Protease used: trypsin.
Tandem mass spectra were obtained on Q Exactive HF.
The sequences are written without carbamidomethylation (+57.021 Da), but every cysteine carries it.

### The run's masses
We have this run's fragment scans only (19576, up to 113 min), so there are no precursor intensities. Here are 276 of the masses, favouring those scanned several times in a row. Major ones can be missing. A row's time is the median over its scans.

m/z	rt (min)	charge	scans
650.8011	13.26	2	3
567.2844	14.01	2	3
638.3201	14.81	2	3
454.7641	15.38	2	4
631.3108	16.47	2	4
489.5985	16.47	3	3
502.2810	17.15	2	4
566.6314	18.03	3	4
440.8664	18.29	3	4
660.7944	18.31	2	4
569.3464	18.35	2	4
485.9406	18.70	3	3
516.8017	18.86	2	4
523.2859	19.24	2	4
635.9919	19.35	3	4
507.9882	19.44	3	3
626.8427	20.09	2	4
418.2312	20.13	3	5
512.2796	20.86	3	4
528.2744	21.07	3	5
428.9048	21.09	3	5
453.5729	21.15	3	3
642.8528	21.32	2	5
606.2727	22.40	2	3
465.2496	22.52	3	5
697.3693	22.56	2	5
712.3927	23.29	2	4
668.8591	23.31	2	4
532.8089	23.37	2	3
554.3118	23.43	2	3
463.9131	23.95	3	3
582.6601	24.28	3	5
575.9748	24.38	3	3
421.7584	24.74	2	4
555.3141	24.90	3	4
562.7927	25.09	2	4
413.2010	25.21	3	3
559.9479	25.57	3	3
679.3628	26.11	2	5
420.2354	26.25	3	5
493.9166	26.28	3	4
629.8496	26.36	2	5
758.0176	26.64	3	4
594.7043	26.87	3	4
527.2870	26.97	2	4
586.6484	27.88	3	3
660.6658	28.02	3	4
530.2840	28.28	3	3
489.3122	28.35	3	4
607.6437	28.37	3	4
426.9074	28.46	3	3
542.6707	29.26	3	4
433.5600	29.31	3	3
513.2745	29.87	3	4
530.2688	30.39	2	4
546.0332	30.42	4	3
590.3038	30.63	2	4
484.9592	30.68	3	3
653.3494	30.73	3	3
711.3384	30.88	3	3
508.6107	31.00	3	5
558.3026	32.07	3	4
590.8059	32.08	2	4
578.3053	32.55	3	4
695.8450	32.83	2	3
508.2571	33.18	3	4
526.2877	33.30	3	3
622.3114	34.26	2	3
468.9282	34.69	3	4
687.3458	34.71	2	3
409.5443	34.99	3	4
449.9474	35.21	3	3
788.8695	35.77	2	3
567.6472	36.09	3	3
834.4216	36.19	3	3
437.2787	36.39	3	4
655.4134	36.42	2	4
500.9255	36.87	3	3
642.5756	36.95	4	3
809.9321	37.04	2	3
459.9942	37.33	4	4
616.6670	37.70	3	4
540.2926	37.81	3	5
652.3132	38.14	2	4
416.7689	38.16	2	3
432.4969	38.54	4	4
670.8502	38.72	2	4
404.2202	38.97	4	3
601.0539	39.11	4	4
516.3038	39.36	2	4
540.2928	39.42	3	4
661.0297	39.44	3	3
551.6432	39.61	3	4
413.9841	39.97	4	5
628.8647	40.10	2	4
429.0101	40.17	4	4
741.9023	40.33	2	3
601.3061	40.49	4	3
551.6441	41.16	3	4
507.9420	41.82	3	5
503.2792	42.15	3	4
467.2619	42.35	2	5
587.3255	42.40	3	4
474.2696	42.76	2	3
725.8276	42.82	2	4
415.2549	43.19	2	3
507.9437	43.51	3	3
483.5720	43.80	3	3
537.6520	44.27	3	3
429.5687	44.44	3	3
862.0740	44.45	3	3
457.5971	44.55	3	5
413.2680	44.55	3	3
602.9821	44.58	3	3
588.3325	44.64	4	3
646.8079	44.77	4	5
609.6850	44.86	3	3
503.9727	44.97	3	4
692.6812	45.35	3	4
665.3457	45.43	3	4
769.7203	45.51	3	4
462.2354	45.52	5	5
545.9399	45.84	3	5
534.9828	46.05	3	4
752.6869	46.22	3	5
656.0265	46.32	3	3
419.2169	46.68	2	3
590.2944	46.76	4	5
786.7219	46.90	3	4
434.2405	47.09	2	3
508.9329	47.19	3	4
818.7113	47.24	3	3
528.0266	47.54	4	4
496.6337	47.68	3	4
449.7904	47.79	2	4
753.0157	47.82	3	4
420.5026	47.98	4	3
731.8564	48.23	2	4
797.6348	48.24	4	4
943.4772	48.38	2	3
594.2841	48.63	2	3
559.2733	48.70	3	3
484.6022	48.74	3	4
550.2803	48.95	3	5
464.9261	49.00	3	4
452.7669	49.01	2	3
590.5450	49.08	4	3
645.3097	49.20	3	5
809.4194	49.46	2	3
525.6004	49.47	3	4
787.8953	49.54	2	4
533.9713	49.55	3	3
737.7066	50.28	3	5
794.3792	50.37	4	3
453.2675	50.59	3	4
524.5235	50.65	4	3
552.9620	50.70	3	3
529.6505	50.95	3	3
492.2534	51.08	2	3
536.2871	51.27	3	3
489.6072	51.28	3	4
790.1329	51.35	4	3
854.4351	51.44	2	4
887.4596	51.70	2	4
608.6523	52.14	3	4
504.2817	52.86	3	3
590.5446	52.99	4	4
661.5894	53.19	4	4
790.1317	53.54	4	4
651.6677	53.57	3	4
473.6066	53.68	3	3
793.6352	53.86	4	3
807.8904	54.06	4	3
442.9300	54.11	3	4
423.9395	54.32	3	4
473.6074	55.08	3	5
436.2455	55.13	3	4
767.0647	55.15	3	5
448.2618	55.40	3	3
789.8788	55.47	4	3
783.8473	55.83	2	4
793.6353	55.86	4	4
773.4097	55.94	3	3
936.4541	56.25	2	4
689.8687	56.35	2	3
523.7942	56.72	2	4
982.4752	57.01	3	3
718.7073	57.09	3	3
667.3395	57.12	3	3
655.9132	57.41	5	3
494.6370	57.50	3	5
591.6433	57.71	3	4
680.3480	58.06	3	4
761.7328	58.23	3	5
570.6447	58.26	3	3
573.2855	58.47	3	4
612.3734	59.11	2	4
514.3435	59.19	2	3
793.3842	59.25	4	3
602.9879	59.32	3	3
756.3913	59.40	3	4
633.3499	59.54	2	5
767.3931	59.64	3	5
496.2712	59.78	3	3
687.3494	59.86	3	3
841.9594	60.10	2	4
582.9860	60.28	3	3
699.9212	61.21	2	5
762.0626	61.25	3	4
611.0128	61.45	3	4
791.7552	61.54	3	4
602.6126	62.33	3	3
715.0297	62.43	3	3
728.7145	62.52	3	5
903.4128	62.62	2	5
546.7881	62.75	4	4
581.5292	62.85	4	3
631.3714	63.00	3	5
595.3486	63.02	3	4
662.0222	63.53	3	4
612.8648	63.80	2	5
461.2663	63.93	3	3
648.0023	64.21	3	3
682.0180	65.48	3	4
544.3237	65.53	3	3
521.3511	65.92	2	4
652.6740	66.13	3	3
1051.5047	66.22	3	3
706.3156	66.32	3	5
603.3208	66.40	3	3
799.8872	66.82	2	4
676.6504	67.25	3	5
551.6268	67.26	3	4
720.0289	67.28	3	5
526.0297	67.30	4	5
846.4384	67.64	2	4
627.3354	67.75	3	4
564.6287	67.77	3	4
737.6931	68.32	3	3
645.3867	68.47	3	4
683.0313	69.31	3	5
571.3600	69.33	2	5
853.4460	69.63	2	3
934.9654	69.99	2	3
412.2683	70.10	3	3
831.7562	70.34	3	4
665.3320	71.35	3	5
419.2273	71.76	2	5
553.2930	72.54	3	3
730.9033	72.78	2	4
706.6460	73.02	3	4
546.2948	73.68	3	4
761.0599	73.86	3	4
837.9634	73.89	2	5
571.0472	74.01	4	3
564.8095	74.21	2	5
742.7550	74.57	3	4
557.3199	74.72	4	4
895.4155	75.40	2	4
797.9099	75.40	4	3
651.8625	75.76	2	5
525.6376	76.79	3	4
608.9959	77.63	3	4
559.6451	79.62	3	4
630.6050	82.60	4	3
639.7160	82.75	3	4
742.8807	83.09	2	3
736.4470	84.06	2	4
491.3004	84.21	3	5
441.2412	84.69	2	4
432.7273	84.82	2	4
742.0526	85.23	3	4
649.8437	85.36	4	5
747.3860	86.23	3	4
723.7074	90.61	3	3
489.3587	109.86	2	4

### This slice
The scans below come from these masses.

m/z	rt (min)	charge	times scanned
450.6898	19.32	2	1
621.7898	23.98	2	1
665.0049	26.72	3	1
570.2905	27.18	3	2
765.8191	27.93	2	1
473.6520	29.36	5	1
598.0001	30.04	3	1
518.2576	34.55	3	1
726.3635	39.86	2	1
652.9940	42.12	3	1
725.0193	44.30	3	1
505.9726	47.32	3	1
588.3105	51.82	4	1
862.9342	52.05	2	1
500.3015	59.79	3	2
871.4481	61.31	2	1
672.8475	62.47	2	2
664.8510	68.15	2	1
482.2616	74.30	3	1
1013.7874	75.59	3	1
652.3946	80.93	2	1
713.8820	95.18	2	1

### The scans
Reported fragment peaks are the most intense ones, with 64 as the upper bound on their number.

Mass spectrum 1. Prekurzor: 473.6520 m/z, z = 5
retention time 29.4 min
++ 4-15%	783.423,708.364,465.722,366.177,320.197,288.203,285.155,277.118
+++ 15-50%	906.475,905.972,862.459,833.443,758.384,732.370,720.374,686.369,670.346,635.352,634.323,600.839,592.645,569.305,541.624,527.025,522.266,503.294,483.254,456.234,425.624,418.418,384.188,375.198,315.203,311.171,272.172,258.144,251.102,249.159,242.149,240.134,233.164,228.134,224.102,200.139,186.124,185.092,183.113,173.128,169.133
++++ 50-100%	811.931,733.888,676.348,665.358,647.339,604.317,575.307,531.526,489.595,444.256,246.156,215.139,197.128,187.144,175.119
Peak assignments: no assignments
Possible peptides: no peptide assigned

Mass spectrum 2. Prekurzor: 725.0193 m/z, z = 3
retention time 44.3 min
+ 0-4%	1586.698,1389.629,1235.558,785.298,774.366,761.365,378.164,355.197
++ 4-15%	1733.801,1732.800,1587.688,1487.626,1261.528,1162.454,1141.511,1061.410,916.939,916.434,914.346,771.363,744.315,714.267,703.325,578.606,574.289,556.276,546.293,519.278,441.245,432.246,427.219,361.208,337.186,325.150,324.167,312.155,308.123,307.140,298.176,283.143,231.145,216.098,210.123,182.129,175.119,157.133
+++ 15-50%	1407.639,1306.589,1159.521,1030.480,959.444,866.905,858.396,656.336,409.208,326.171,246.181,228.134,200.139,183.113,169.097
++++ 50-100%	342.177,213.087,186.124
Peak assignments: y2 +VK 246.18, y3 +D 361.21, y4 +A 432.25, y5 +S 519.28, y6 +H 656.34, y7 +D 771.36, y8 +S 858.40, y9 +T 959.44, y10 +A 1030.48, y11 +E 1159.52, y12 +F 1306.59, y13 +T 1407.64, y16 +PDI 1732.80, y16++ 866.91, y17++ +V 916.43, b3 +NVQ 342.18, b4 +V 441.25, y11-H2O 1141.51, y13-H2O 1389.63, b3-H2O 324.17, b3-NH3 325.15, a2 186.12, internal VQ-CO 200.14, internal PD 213.09, internal VQ 228.13, internal VPD 312.16, internal PDI 326.17, internal TFE 378.16, internal PDIT 427.22, internal PDITF 574.29, internal PDITFE 703.33, y17++ iso1 916.94, y16 iso1 1733.80
Possible peptides:
1. NVQVPDITFEATSDHSADVK	99%

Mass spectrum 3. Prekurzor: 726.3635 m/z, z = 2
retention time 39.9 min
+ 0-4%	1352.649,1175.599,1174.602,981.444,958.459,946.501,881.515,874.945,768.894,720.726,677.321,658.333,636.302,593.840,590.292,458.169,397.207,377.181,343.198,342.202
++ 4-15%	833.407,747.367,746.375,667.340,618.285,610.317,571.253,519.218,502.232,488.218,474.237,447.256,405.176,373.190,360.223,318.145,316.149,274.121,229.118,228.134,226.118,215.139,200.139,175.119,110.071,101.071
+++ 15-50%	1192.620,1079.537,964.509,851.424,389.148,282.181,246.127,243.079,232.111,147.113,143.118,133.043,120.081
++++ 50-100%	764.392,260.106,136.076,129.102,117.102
Peak assignments: y1 +K 147.11, y3 +NV 360.22, y4 +S 447.26, y5 +Y 610.32, y6 +G 667.34, y7 +P 764.39, y8 +S 851.42, y9 +L 964.51, y10 +D 1079.54, y11 +L 1192.62, y12 +C 1352.65, b2 +VC 260.11, b3 +L 373.19, b4 +D 488.22, y1-H2O 129.10, y3-NH3 343.20, y7-H2O 746.38, y7-NH3 747.37, y8-H2O 833.41, y9-H2O 946.50, y11-H2O 1174.60, y11-NH3 1175.60, a2 232.11, internal LD 229.12, internal CL-CO 246.13, internal CL 274.12, internal DLS 316.15, internal PGY 318.15, internal LDL 342.20, internal CLD 389.15, internal SPGY 405.18, internal CLDL 502.23, internal PGYSN 519.22, internal PGYSNV 618.29, Imm-C(cam) 133.04, Imm-Y 136.08
Possible peptides:
1. VCLDLSPGYSNVK	99%

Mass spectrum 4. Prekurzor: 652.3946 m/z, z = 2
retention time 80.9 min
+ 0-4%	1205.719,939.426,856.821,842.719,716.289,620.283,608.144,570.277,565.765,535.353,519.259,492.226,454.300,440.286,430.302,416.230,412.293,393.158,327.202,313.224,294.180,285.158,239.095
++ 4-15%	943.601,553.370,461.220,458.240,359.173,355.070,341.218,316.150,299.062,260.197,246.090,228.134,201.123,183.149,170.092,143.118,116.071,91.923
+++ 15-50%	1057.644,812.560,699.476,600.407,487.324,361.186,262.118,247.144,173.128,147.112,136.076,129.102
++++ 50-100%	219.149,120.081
Peak assignments: y1 +K 147.11, y2 +L 260.20, y4 +GL 430.30, y5 +G 487.32, y6 +L 600.41, y7 +V 699.48, y8 +I 812.56, y9 +M 943.60, y10 +N 1057.64, b2 +VF 247.14, b3 +N 361.19, b4 +M 492.23, y1-H2O 129.10, y4-H2O 412.29, a2 219.15, internal LGG 228.13, internal NM 246.09, internal FN 262.12, internal VLGG 327.20, internal LGGL 341.22, internal NMI 359.17, internal FNM 393.16, internal NMIV 458.24, Imm-F 120.08
Possible peptides:
1. VFNMIVLGGLLK	99%

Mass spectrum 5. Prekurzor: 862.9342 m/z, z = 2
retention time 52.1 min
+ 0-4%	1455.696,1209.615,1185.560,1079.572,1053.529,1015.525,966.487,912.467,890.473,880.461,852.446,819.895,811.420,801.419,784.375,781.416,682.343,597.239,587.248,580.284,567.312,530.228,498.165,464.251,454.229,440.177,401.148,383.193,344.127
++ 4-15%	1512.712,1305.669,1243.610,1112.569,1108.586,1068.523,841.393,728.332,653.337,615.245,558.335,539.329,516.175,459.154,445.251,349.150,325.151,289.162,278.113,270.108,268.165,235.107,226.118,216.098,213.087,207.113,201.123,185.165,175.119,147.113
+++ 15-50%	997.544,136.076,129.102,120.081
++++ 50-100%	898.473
Peak assignments: y1 +R 175.12, y3 +GG 289.16, y5 +GV 445.25, y6 +I 558.34, y9 +AGD 801.42, y10 +P 898.47, y11 +V 997.54, y12 +D 1112.57, y13 +M 1243.61, y15 +PD 1455.70, y16 +G 1512.71, b7 728.33, y10-H2O 880.46, b5-H2O 464.25, a2 185.17, internal PAG 226.12, internal IGP 268.17, internal GPD 270.11, internal PDM 344.13, internal IGPD 383.19, internal GPDM 401.15, internal PAGDI 454.23, internal PDMD 459.15
Possible peptides:
1. VIGPDMDVPAGDIGVGGR	99%

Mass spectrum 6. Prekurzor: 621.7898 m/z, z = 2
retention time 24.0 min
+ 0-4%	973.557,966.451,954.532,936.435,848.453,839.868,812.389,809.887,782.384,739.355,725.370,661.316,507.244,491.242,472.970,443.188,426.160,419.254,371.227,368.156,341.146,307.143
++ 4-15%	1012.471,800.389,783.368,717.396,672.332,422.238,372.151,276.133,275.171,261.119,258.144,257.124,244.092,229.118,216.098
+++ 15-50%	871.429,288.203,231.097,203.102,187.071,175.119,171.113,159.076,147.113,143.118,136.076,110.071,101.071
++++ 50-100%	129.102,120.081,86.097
Peak assignments: y1 +K 147.11, y2 +Q 275.17, y3 +F 422.24, y5 +SY 672.33, y6 +Q 800.39, y7 +A 871.43, b2 +DA 187.07, b3 +G 244.09, b4 +Q 372.15, b5 +A 443.19, y1-H2O 129.10, y2-NH3 258.14, y6-H2O 782.38, y6-NH3 783.37, y8-H2O++ 491.24, b5-NH3 426.16, a2 159.08, a3 216.10, internal AGQ 257.12, internal FQ 276.13, Imm-Q 101.07, Imm-F 120.08, Imm-Y 136.08
Possible peptides:
1. DAGQAQSYFQK	99%

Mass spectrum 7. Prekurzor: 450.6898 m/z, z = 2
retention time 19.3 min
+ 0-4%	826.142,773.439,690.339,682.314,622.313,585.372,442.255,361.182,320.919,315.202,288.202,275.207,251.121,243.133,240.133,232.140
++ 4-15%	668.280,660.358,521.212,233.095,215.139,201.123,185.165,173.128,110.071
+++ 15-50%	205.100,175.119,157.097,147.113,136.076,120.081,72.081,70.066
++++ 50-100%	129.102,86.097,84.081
Peak assignments: y1 +R 175.12, y2 +G 232.14, y3 +E 361.18, y4 +C 521.21, y5 +F 668.28, b2 +TM 233.10, a2 205.10, Imm-F 120.08
Possible peptides:
1. TMFCEGR	98%

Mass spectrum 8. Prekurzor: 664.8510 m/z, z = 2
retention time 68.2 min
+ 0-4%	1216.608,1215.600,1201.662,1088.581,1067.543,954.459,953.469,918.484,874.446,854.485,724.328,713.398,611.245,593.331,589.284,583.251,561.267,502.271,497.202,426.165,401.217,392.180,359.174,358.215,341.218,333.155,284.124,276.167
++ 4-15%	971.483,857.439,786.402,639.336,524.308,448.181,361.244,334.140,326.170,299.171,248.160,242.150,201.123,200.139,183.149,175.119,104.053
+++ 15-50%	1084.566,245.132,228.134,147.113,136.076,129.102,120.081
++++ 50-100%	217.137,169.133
Peak assignments: y1 +K 147.11, y2 +T 248.16, y3 +L 361.24, y4 +Y 524.31, y5 +D 639.34, y6 +F 786.40, y7 +A 857.44, y8 +N 971.48, y9 +L 1084.57, y10 +M 1215.60, b2 +IM 245.13, b3 +L 358.22, y1-H2O 129.10, y8-H2O 953.47, y8-NH3 954.46, y9-NH3 1067.54, a2 217.14, internal LN-CO 200.14, internal LN 228.13, internal LNA 299.17, internal NAF 333.16, internal AFD 334.14, internal MLN 359.17, internal DYL 392.18, internal FDY 426.17, internal NAFD 448.18, internal AFDY 497.20, Imm-M 104.05, Imm-F 120.08, Imm-Y 136.08, y10 iso1 1216.61
Possible peptides:
1. IMLNAFDYLTK	99%

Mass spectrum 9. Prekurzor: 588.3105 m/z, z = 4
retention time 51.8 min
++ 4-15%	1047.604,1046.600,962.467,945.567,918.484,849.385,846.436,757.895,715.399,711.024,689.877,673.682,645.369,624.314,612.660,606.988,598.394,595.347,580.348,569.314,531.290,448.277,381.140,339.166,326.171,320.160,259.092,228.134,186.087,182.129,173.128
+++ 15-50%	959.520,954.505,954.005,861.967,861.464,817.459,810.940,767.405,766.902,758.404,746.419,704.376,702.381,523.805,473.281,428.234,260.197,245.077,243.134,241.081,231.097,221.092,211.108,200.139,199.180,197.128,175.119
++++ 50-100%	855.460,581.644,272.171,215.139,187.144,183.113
Peak assignments: y4 624.31, y10++ 689.88, y11++ +L 746.42, y12++ +E 810.94, y13++ +T 861.46, y14++ +N 918.48, y14+++ 612.66, y15++ +A 954.01, y3-NH3++ 211.11, y13++ iso1 861.97, y15++ iso1 954.51
Possible peptides:
1. ALEEANTELELKIRDWYQK as its M+1 isotope	90%

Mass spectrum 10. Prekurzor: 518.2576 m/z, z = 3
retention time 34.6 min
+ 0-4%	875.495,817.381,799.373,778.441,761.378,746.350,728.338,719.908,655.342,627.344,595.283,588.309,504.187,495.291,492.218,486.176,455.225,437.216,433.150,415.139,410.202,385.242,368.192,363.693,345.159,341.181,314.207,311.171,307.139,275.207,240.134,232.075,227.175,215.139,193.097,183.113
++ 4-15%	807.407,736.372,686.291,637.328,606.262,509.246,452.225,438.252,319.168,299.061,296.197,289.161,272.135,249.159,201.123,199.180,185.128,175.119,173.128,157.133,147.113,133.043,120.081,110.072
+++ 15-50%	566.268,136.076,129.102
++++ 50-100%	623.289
Peak assignments: y1 +R 175.12, y3 +GG 289.16, y4 +Y 452.23, y5 +G 509.25, y6 +G 566.27, y7 +G 623.29, y8 +I 736.37, y9 +A 807.41, b2 +IS 201.12, b3 +I 314.21, b4 +A 385.24, b8 746.35, b9 +A 817.38, y3-NH3 272.14, y5-NH3 492.22, y7-NH3 606.26, b2-H2O 183.11, b3-H2O 296.20, b8-H2O 728.34, b9-H2O 799.37, a2 173.13, internal IA-CO 157.13, internal IA 185.13, internal CA 232.08, internal CAI 345.16, Imm-C(cam) 133.04, Imm-Y 136.08
Possible peptides:
1. ISIAGGSCAIGGGYGGR	75%
2. something unlisted	25%

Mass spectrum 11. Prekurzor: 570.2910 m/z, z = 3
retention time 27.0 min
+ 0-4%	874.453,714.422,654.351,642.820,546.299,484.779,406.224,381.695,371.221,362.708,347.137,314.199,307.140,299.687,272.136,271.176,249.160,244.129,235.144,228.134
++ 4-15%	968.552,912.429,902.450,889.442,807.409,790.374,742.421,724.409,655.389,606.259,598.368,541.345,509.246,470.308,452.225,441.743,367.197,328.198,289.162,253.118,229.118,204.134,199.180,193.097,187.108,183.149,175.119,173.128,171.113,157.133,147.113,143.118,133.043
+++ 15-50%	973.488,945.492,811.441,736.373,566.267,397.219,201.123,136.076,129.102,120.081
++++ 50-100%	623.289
Peak assignments: y1 +R 175.12, y3 +GG 289.16, y4 +Y 452.23, y5 +G 509.25, y6 +G 566.27, y7 +G 623.29, y8 +I 736.37, y9 +A 807.41, b4 470.31, b5 +A 541.35, b5++ 271.18, b6 +G 598.37, b6++ 299.69, b7 +G 655.39, b7++ 328.20, b8 +S 742.42, b9 +C 902.45, b10 +A 973.49, y3-NH3 272.14, y7-NH3 606.26, b8-H2O 724.41, b8-H2O++ 362.71, a8 714.42, a9 874.45, a10 945.49, internal IG-CO 143.12, internal IG 171.11, internal IS-CO 173.13, internal IS 201.12, internal IGG 228.13, Imm-C(cam) 133.04, Imm-Y 136.08
Possible peptides:
1. RISIAGGSCAIGGGYGGR	75%
2. something unlisted	25%

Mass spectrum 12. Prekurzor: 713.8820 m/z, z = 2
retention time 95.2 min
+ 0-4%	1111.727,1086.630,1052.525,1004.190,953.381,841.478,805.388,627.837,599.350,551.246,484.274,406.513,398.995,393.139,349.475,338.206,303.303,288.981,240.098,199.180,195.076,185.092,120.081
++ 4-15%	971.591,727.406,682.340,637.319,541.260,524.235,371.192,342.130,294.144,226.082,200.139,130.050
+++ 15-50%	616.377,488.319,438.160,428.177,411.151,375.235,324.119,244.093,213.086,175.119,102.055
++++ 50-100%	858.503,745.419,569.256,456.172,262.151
Peak assignments: y1 +R 175.12, y2 +S 262.15, y3 +I 375.24, y4 +L 488.32, y5 +Q 616.38, y6 +E 745.42, y7 +L 858.50, y8 +L 971.59, b2 +(-17.03)-QT 213.09, b3 +E 342.13, b4 +N 456.17, b5 +L 569.26, b6 +L 682.34, b9 +EQL 1052.53, y5-NH3 599.35, y6-H2O 727.41, y7-NH3 841.48, b2-H2O 195.08, b3-H2O 324.12, b4-H2O 438.16, b5-H2O 551.25, a2 185.09, a4 428.18, a5 541.26, internal EN-H2O 226.08, internal EN 244.09, internal LEQ 371.19, internal LLEQ 484.27, Imm-E 102.06
Possible peptides:
1. (-17.03)-QTENLLEQLISR	99%

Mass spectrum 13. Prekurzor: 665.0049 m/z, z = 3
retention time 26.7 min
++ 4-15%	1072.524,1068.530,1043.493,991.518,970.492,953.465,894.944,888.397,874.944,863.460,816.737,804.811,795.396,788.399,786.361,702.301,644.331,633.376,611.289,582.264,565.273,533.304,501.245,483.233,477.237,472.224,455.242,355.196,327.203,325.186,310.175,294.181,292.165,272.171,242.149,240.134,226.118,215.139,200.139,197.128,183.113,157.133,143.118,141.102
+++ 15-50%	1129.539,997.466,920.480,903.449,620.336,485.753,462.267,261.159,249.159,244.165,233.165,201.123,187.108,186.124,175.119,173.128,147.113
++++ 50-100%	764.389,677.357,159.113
Peak assignments: y1 +R 175.12, y4 +SSI 462.27, y5 +A 533.30, y6 +S 620.34, y7 +G 677.36, y8 +S 764.39, y9 +V 863.46, y10 +G 920.48, y11 +A 991.52, y18++ 874.94, y19++ +G 903.45, b2 +SV 187.11, b9 888.40, b10++ +L 501.25, b11 +A 1072.52, b12 +G 1129.54, b12++ 565.27, y19-NH3++ 894.94, b3-H2O 226.12, a2 159.11, internal SL-CO 173.13, internal SL-H2O 183.11, internal SL 201.12, internal LAG 242.15, internal GPSL 355.20
Possible peptides:
1. SVGSCRGPSLAGVSGSASSIR as its M+1 isotope	99%

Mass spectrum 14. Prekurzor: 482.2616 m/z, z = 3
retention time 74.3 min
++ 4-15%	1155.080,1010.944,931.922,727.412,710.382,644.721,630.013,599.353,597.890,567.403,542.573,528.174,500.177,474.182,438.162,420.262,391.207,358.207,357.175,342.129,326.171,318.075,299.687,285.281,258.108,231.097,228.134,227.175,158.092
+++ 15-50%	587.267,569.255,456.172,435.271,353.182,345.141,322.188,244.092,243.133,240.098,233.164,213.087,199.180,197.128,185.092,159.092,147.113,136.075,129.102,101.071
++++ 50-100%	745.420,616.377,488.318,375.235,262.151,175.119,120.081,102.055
Relative to scan 12, this peptide measures about 18.01 Da heavier. The peaks in common include scan 12's y1, y2, y3, y4, y5 and y6. Shifted by that mass: scan 12's b2 to 231.10, b4 to 474.18, b5 to 587.27.
Peak assignments: y1 +R 175.12, y2 +S 262.15, y3 +I 375.24, y4 +L 488.32, y5 +Q 616.38, y6 +E 745.42, b2 +Q(+0.98)T 231.10, b4 +EN 474.18, b5 +L 587.27, y1-NH3 158.09, y3-NH3 358.21, y5-NH3 599.35, y5-H2O++ 299.69, y6-H2O 727.41, b2-H2O 213.09, b3-H2O 342.13, b4-H2O 456.17, b5-H2O 569.26, a1 102.06, internal LL-CO 199.18, internal LL 227.18, internal NL 228.13, internal EQ-H2O 240.10, internal LE 243.13, internal EN 244.09, internal EQ 258.11, internal TEN 345.14, internal ENL 357.18, Imm-Q 101.07
Possible peptides:
1. Q(+0.98)TENLLEQLISR	95%

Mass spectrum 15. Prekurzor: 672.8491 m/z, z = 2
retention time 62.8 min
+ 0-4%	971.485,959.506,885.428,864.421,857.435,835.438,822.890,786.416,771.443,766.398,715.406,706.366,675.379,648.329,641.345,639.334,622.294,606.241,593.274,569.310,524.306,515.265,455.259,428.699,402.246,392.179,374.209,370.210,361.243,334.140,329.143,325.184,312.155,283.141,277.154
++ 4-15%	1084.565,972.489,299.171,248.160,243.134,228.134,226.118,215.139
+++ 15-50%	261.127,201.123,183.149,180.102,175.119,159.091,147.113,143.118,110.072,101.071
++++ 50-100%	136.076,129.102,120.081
Compared with scan 8, this peptide measures about 16.00 Da heavier. The peaks in common include that scan's y1, y2, y3, y4, y5, y7, y8 and y9. Shifted by that mass: that scan's b2 to 261.13, b3 to 374.21.
Peak assignments: y1 +K 147.11, y2 +T 248.16, y3 +L 361.24, y4 +Y 524.31, y5 +D 639.33, y7 +AF 857.44, y8 +N 971.49, y9 +L 1084.57, b2 +IM(+15.99) 261.13, b3 +L 374.21, b6 +NAF 706.37, y1-H2O 129.10, internal LT 215.14, internal LN 228.13, internal YL 277.15, internal LNA 299.17, internal AFD 334.14, internal DYL 392.18, Imm-F 120.08, Imm-Y 136.08
Possible peptides:
1. IM(+15.99)LNAFDYLTK	99%

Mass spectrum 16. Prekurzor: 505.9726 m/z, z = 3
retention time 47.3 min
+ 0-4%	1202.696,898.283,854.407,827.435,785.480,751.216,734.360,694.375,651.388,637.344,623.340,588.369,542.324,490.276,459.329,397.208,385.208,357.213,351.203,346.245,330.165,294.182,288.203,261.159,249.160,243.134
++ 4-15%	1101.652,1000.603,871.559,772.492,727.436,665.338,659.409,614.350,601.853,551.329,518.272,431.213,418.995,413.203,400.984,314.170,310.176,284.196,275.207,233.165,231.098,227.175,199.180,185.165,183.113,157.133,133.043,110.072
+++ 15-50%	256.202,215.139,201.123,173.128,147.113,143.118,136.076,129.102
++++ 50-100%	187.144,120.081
Peak assignments: y1 +K 147.11, y2 +K 275.21, y3 +A 346.25, y4 +I 459.33, y5 +E 588.37, y6 +A 659.41, y7 +I 772.49, y8 +V 871.56, y9 +E 1000.60, y10 +T 1101.65, y10++ 551.33, y11 +T 1202.70, y11++ 601.85, y12++ +V 651.39, b2 +TI 215.14, y1-H2O 129.10, y10-H2O++ 542.32, a2 187.14, internal VIA 284.20, internal IAE 314.17, internal TEV 330.17, internal AEIA 385.21, internal VTTE 431.21
Possible peptides:
1. TIVTTEVIAEIAKK	99%

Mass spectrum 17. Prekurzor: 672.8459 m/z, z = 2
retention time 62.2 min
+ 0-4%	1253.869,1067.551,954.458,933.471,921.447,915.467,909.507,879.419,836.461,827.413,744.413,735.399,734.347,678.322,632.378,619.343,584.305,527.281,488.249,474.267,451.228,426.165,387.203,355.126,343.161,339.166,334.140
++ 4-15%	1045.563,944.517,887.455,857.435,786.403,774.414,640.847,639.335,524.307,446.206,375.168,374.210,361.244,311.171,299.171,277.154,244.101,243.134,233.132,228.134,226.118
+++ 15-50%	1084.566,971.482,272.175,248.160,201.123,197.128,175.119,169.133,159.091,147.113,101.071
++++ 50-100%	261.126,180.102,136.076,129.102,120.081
The same precursor as scan 15. Shared peaks include that scan's y1, y2, y3, y4, y5, y7, y8 and y9.
Peak assignments: y1 +K 147.11, y2 +T 248.16, y3 +L 361.24, y4 +Y 524.31, y5 +D 639.34, y6 +F 786.40, y7 +A 857.44, y8 +N 971.48, y9 +L 1084.57, b2 +IM(+15.99) 261.13, b3 +L 374.21, b4 +N 488.25, y1-H2O 129.10, y8-NH3 954.46, b2-CH4SO 197.13, a2 233.13, precursor-CH4SO++ 640.85, internal LN 228.13, internal YL 277.15, internal LNA 299.17, internal AFD 334.14, internal M(+15.99)LN 375.17, internal FDY 426.17, internal M(+15.99)LNA 446.21, Imm-F 120.08, Imm-Y 136.08
Possible peptides:
1. IM(+15.99)LNAFDYLTK	99%

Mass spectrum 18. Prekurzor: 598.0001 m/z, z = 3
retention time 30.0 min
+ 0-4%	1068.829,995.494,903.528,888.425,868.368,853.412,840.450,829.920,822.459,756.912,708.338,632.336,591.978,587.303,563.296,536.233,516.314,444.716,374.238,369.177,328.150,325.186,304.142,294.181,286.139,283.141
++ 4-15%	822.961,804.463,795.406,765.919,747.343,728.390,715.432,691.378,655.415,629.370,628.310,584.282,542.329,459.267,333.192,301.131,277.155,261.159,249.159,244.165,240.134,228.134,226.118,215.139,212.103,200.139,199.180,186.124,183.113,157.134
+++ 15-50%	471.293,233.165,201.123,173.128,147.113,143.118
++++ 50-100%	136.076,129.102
Peak assignments: y1 +K 147.11, y2 +W 333.19, y5 +ETK 691.38, y6 +L 804.46, y7 +V 903.53, y8++ +K 516.31, y12++ 765.92, y13++ +L 822.46, b2 +FL 261.16, y1-H2O 129.10, y12-H2O++ 756.91, b5-H2O 628.31, a2 233.17, y13++ iso1 822.96
Possible peptides:
1. FLEQQNKVLETKWK as its M+1 isotope	99%

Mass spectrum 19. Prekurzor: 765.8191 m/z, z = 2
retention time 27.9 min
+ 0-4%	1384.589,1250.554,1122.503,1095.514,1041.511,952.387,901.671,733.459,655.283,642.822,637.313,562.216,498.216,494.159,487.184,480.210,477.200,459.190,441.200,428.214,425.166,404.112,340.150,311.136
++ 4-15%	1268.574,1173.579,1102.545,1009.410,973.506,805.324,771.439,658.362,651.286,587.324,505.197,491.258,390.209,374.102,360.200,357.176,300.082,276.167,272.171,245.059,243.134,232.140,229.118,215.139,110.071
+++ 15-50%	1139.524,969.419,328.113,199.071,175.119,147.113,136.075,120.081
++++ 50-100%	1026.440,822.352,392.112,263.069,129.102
Peak assignments: y1 +R 175.12, y2 +T 276.17, y3 +N 390.21, y4 +T 491.26, y5 +C 651.29, y7 +GN 822.35, y8 +F 969.42, y9 +G 1026.44, y10 +L 1139.52, y11 +E 1268.57, b2 +M(+15.99)D 263.07, b3 +E 392.11, b4 +L 505.20, b5 +G 562.22, y7-NH3 805.32, y8-NH3 952.39, y9-NH3 1009.41, y10-NH3 1122.50, y11-H2O 1250.55, b2-CH4SO 199.07, b2-H2O 245.06, b3-CH4SO 328.11, b3-H2O 374.10, b4-CH4SO 441.20, b4-H2O 487.18, b5-CH4SO 498.22, a4 477.20, internal EL-CO 215.14, internal EL 243.13, Imm-F 120.08
Possible peptides:
1. M(+15.99)DELGFGNCTNTR	99%

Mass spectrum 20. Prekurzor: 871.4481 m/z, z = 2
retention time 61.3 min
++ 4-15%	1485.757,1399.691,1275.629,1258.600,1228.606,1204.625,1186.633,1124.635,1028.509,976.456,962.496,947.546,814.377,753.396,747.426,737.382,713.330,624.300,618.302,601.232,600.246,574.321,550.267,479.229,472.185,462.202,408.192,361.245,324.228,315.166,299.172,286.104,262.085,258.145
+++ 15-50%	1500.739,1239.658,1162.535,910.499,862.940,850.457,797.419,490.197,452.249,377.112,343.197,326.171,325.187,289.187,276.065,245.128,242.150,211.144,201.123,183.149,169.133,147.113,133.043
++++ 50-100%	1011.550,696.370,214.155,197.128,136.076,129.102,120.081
Peak assignments: y1 +K 147.11, y3 +AA 289.19, y4 +Y 452.25, y6 +PF 696.37, y7 +T 797.42, y8 +L 910.50, y9 +T 1011.55, y10 +I 1124.64, y11 +D 1239.66, y12 +C 1399.69, y13 +T 1500.74, b2 +QI 242.15, b3 +T 343.20, y1-H2O 129.10, y2-NH3 201.12, b3-H2O 325.19, b3-NH3 326.17, b5-H2O 600.25, b5-NH3 601.23, b6-H2O 713.33, b7-H2O 814.38, b9-H2O 1028.51, a2 214.16, internal PF 245.13, internal TC 262.09, internal CD 276.07, internal TCD 377.11, internal PFY 408.19, internal PFYA 479.23, internal ITCD 490.20, internal PFYAA 550.27, Imm-F 120.08, Imm-C(cam) 133.04, Imm-Y 136.08
Possible peptides:
1. QITCDITLTPFYAAK	99%

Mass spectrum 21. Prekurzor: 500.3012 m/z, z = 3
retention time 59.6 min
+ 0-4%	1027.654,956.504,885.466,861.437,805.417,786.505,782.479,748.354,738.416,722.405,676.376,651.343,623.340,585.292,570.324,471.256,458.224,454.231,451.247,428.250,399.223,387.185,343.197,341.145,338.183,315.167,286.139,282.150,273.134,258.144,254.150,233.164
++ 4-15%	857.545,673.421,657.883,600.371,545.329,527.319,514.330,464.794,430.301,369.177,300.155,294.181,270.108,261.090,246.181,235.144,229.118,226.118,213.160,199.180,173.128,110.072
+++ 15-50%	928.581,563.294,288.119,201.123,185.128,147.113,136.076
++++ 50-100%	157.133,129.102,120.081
Peak assignments: y1 +K 147.11, y2 +V 246.18, y4 +AL 430.30, y5 +D 545.33, y6 +K 673.42, y7 +I 786.51, y8 +A 857.55, y9 +A 928.58, y9++ 464.79, y10 +V 1027.65, y10++ 514.33, y12++ +AT 600.37, y13++ +D 657.88, b2 +AL 185.13, b3 +D 300.16, y1-H2O 129.10, y5-H2O 527.32, b5-H2O 454.23, a2 157.13, internal TV-CO 173.13, internal TV 201.12, internal LV 213.16, internal LD 229.12, internal DAT-H2O 270.11, internal DAT 288.12, internal KDA 315.17, internal ATVA 343.20, internal DATV 387.19, internal DALV 399.22, internal AIKD 428.25
Possible peptides:
1. ALDATVAAIKDALVK	99%

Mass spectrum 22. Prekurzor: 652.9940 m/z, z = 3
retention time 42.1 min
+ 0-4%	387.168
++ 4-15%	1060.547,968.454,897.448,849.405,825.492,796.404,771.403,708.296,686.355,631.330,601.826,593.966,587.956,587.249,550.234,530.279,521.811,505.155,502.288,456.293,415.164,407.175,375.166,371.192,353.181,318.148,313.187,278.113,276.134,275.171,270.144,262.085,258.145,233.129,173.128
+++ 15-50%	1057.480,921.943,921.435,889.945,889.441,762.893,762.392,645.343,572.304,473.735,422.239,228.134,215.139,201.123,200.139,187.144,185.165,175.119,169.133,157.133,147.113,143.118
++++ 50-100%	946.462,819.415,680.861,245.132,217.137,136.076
Peak assignments: y1 +R 175.12, y4 +PIA 456.29, y9++ 521.81, y10++ +C 601.83, y11++ +S 645.34, y12++ +A 680.86, y13++ +Y 762.39, y14++ +N 819.42, y16++ +GM(+15.99) 921.44, b3 +IGM(+15.99) 318.15, y16-CH4SO++ 889.44, b4-NH3 415.16, a2 143.12, Imm-Y 136.08, y13++ iso1 762.89, y16-CH4SO++ iso1 889.95, y16++ iso1 921.94
Possible peptides:
1. IGM(+15.99)NYASCSPFRVPIAR as its M+2 isotope	99%

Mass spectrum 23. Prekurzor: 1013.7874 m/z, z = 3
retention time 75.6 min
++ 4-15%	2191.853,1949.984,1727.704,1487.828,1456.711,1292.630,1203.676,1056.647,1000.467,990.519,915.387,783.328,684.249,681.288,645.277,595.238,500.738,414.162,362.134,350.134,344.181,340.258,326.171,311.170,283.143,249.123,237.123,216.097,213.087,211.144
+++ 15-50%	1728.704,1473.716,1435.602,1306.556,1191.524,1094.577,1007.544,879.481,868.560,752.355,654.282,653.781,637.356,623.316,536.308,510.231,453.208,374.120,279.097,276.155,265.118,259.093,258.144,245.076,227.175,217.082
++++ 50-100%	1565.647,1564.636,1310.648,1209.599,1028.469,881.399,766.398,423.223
Peak assignments: y2 +EK 276.16, y3 +F 423.22, y4 +I 536.31, y5 +T 637.36, y6 +E 766.40, y7 +I 879.48, y8 +Q 1007.54, y9 +S 1094.58, y10 +D 1209.60, y11 +T 1310.65, y12 +Y 1473.72, b4 453.21, b5 +G 510.23, b6 +L 623.32, b7 +E 752.36, b8 +E 881.40, b9 +F 1028.47, b10 +Y 1191.52, b11 +D 1306.56, b11++ 653.78, b12 +E 1435.60, b13 +E 1564.64, b14 +Y 1727.70, y2-H2O 258.14, y8-NH3 990.52, y11-H2O 1292.63, a9 1000.47, internal SQ 216.10, internal TD 217.08, internal YT-CO 237.12, internal DE 245.08, internal EE 259.09, internal YT 265.12, internal YD 279.10, internal IET-H2O 326.17, internal IET 344.18, internal DEE 374.12, b11++ iso1 654.28, b13 iso1 1565.65, b14 iso1 1728.70
Possible peptides:
1. LSDHGLEEFYDEEYTDSQIETIFEK as its M+2 isotope	50%
2. LSDHGIEEFYDEEYTDSQIETIFEK as its M+2 isotope	50%
Leucine and isoleucine cannot be told apart here.

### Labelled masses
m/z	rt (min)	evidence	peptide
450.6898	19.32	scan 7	TMFCEGR
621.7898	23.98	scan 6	DAGQAQSYFQK
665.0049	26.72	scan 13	SVGSCRGPSLAGVSGSASSIR as its M+1 isotope
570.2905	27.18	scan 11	RISIAGGSCAIGGGYGGR (uncertain)
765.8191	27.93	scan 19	M(+15.99)DELGFGNCTNTR
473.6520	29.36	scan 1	not assigned
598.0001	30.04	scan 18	FLEQQNKVLETKWK as its M+1 isotope
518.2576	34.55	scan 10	ISIAGGSCAIGGGYGGR (uncertain)
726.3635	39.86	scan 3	VCLDLSPGYSNVK
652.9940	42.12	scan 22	IGM(+15.99)NYASCSPFRVPIAR as its M+2 isotope
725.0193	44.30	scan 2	NVQVPDITFEATSDHSADVK
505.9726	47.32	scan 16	TIVTTEVIAEIAKK
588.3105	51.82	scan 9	ALEEANTELELKIRDWYQK as its M+1 isotope
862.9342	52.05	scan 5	VIGPDMDVPAGDIGVGGR
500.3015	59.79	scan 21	ALDATVAAIKDALVK
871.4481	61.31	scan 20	QITCDITLTPFYAAK
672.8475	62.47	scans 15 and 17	IM(+15.99)LNAFDYLTK
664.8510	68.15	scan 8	IMLNAFDYLTK
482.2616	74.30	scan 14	Q(+0.98)TENLLEQLISR
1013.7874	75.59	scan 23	LSDHGLEEFYDEEYTDSQIETIFEK as its M+2 isotope (I or L uncertain)
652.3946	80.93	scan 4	VFNMIVLGGLLK
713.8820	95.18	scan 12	(-17.03)-QTENLLEQLISR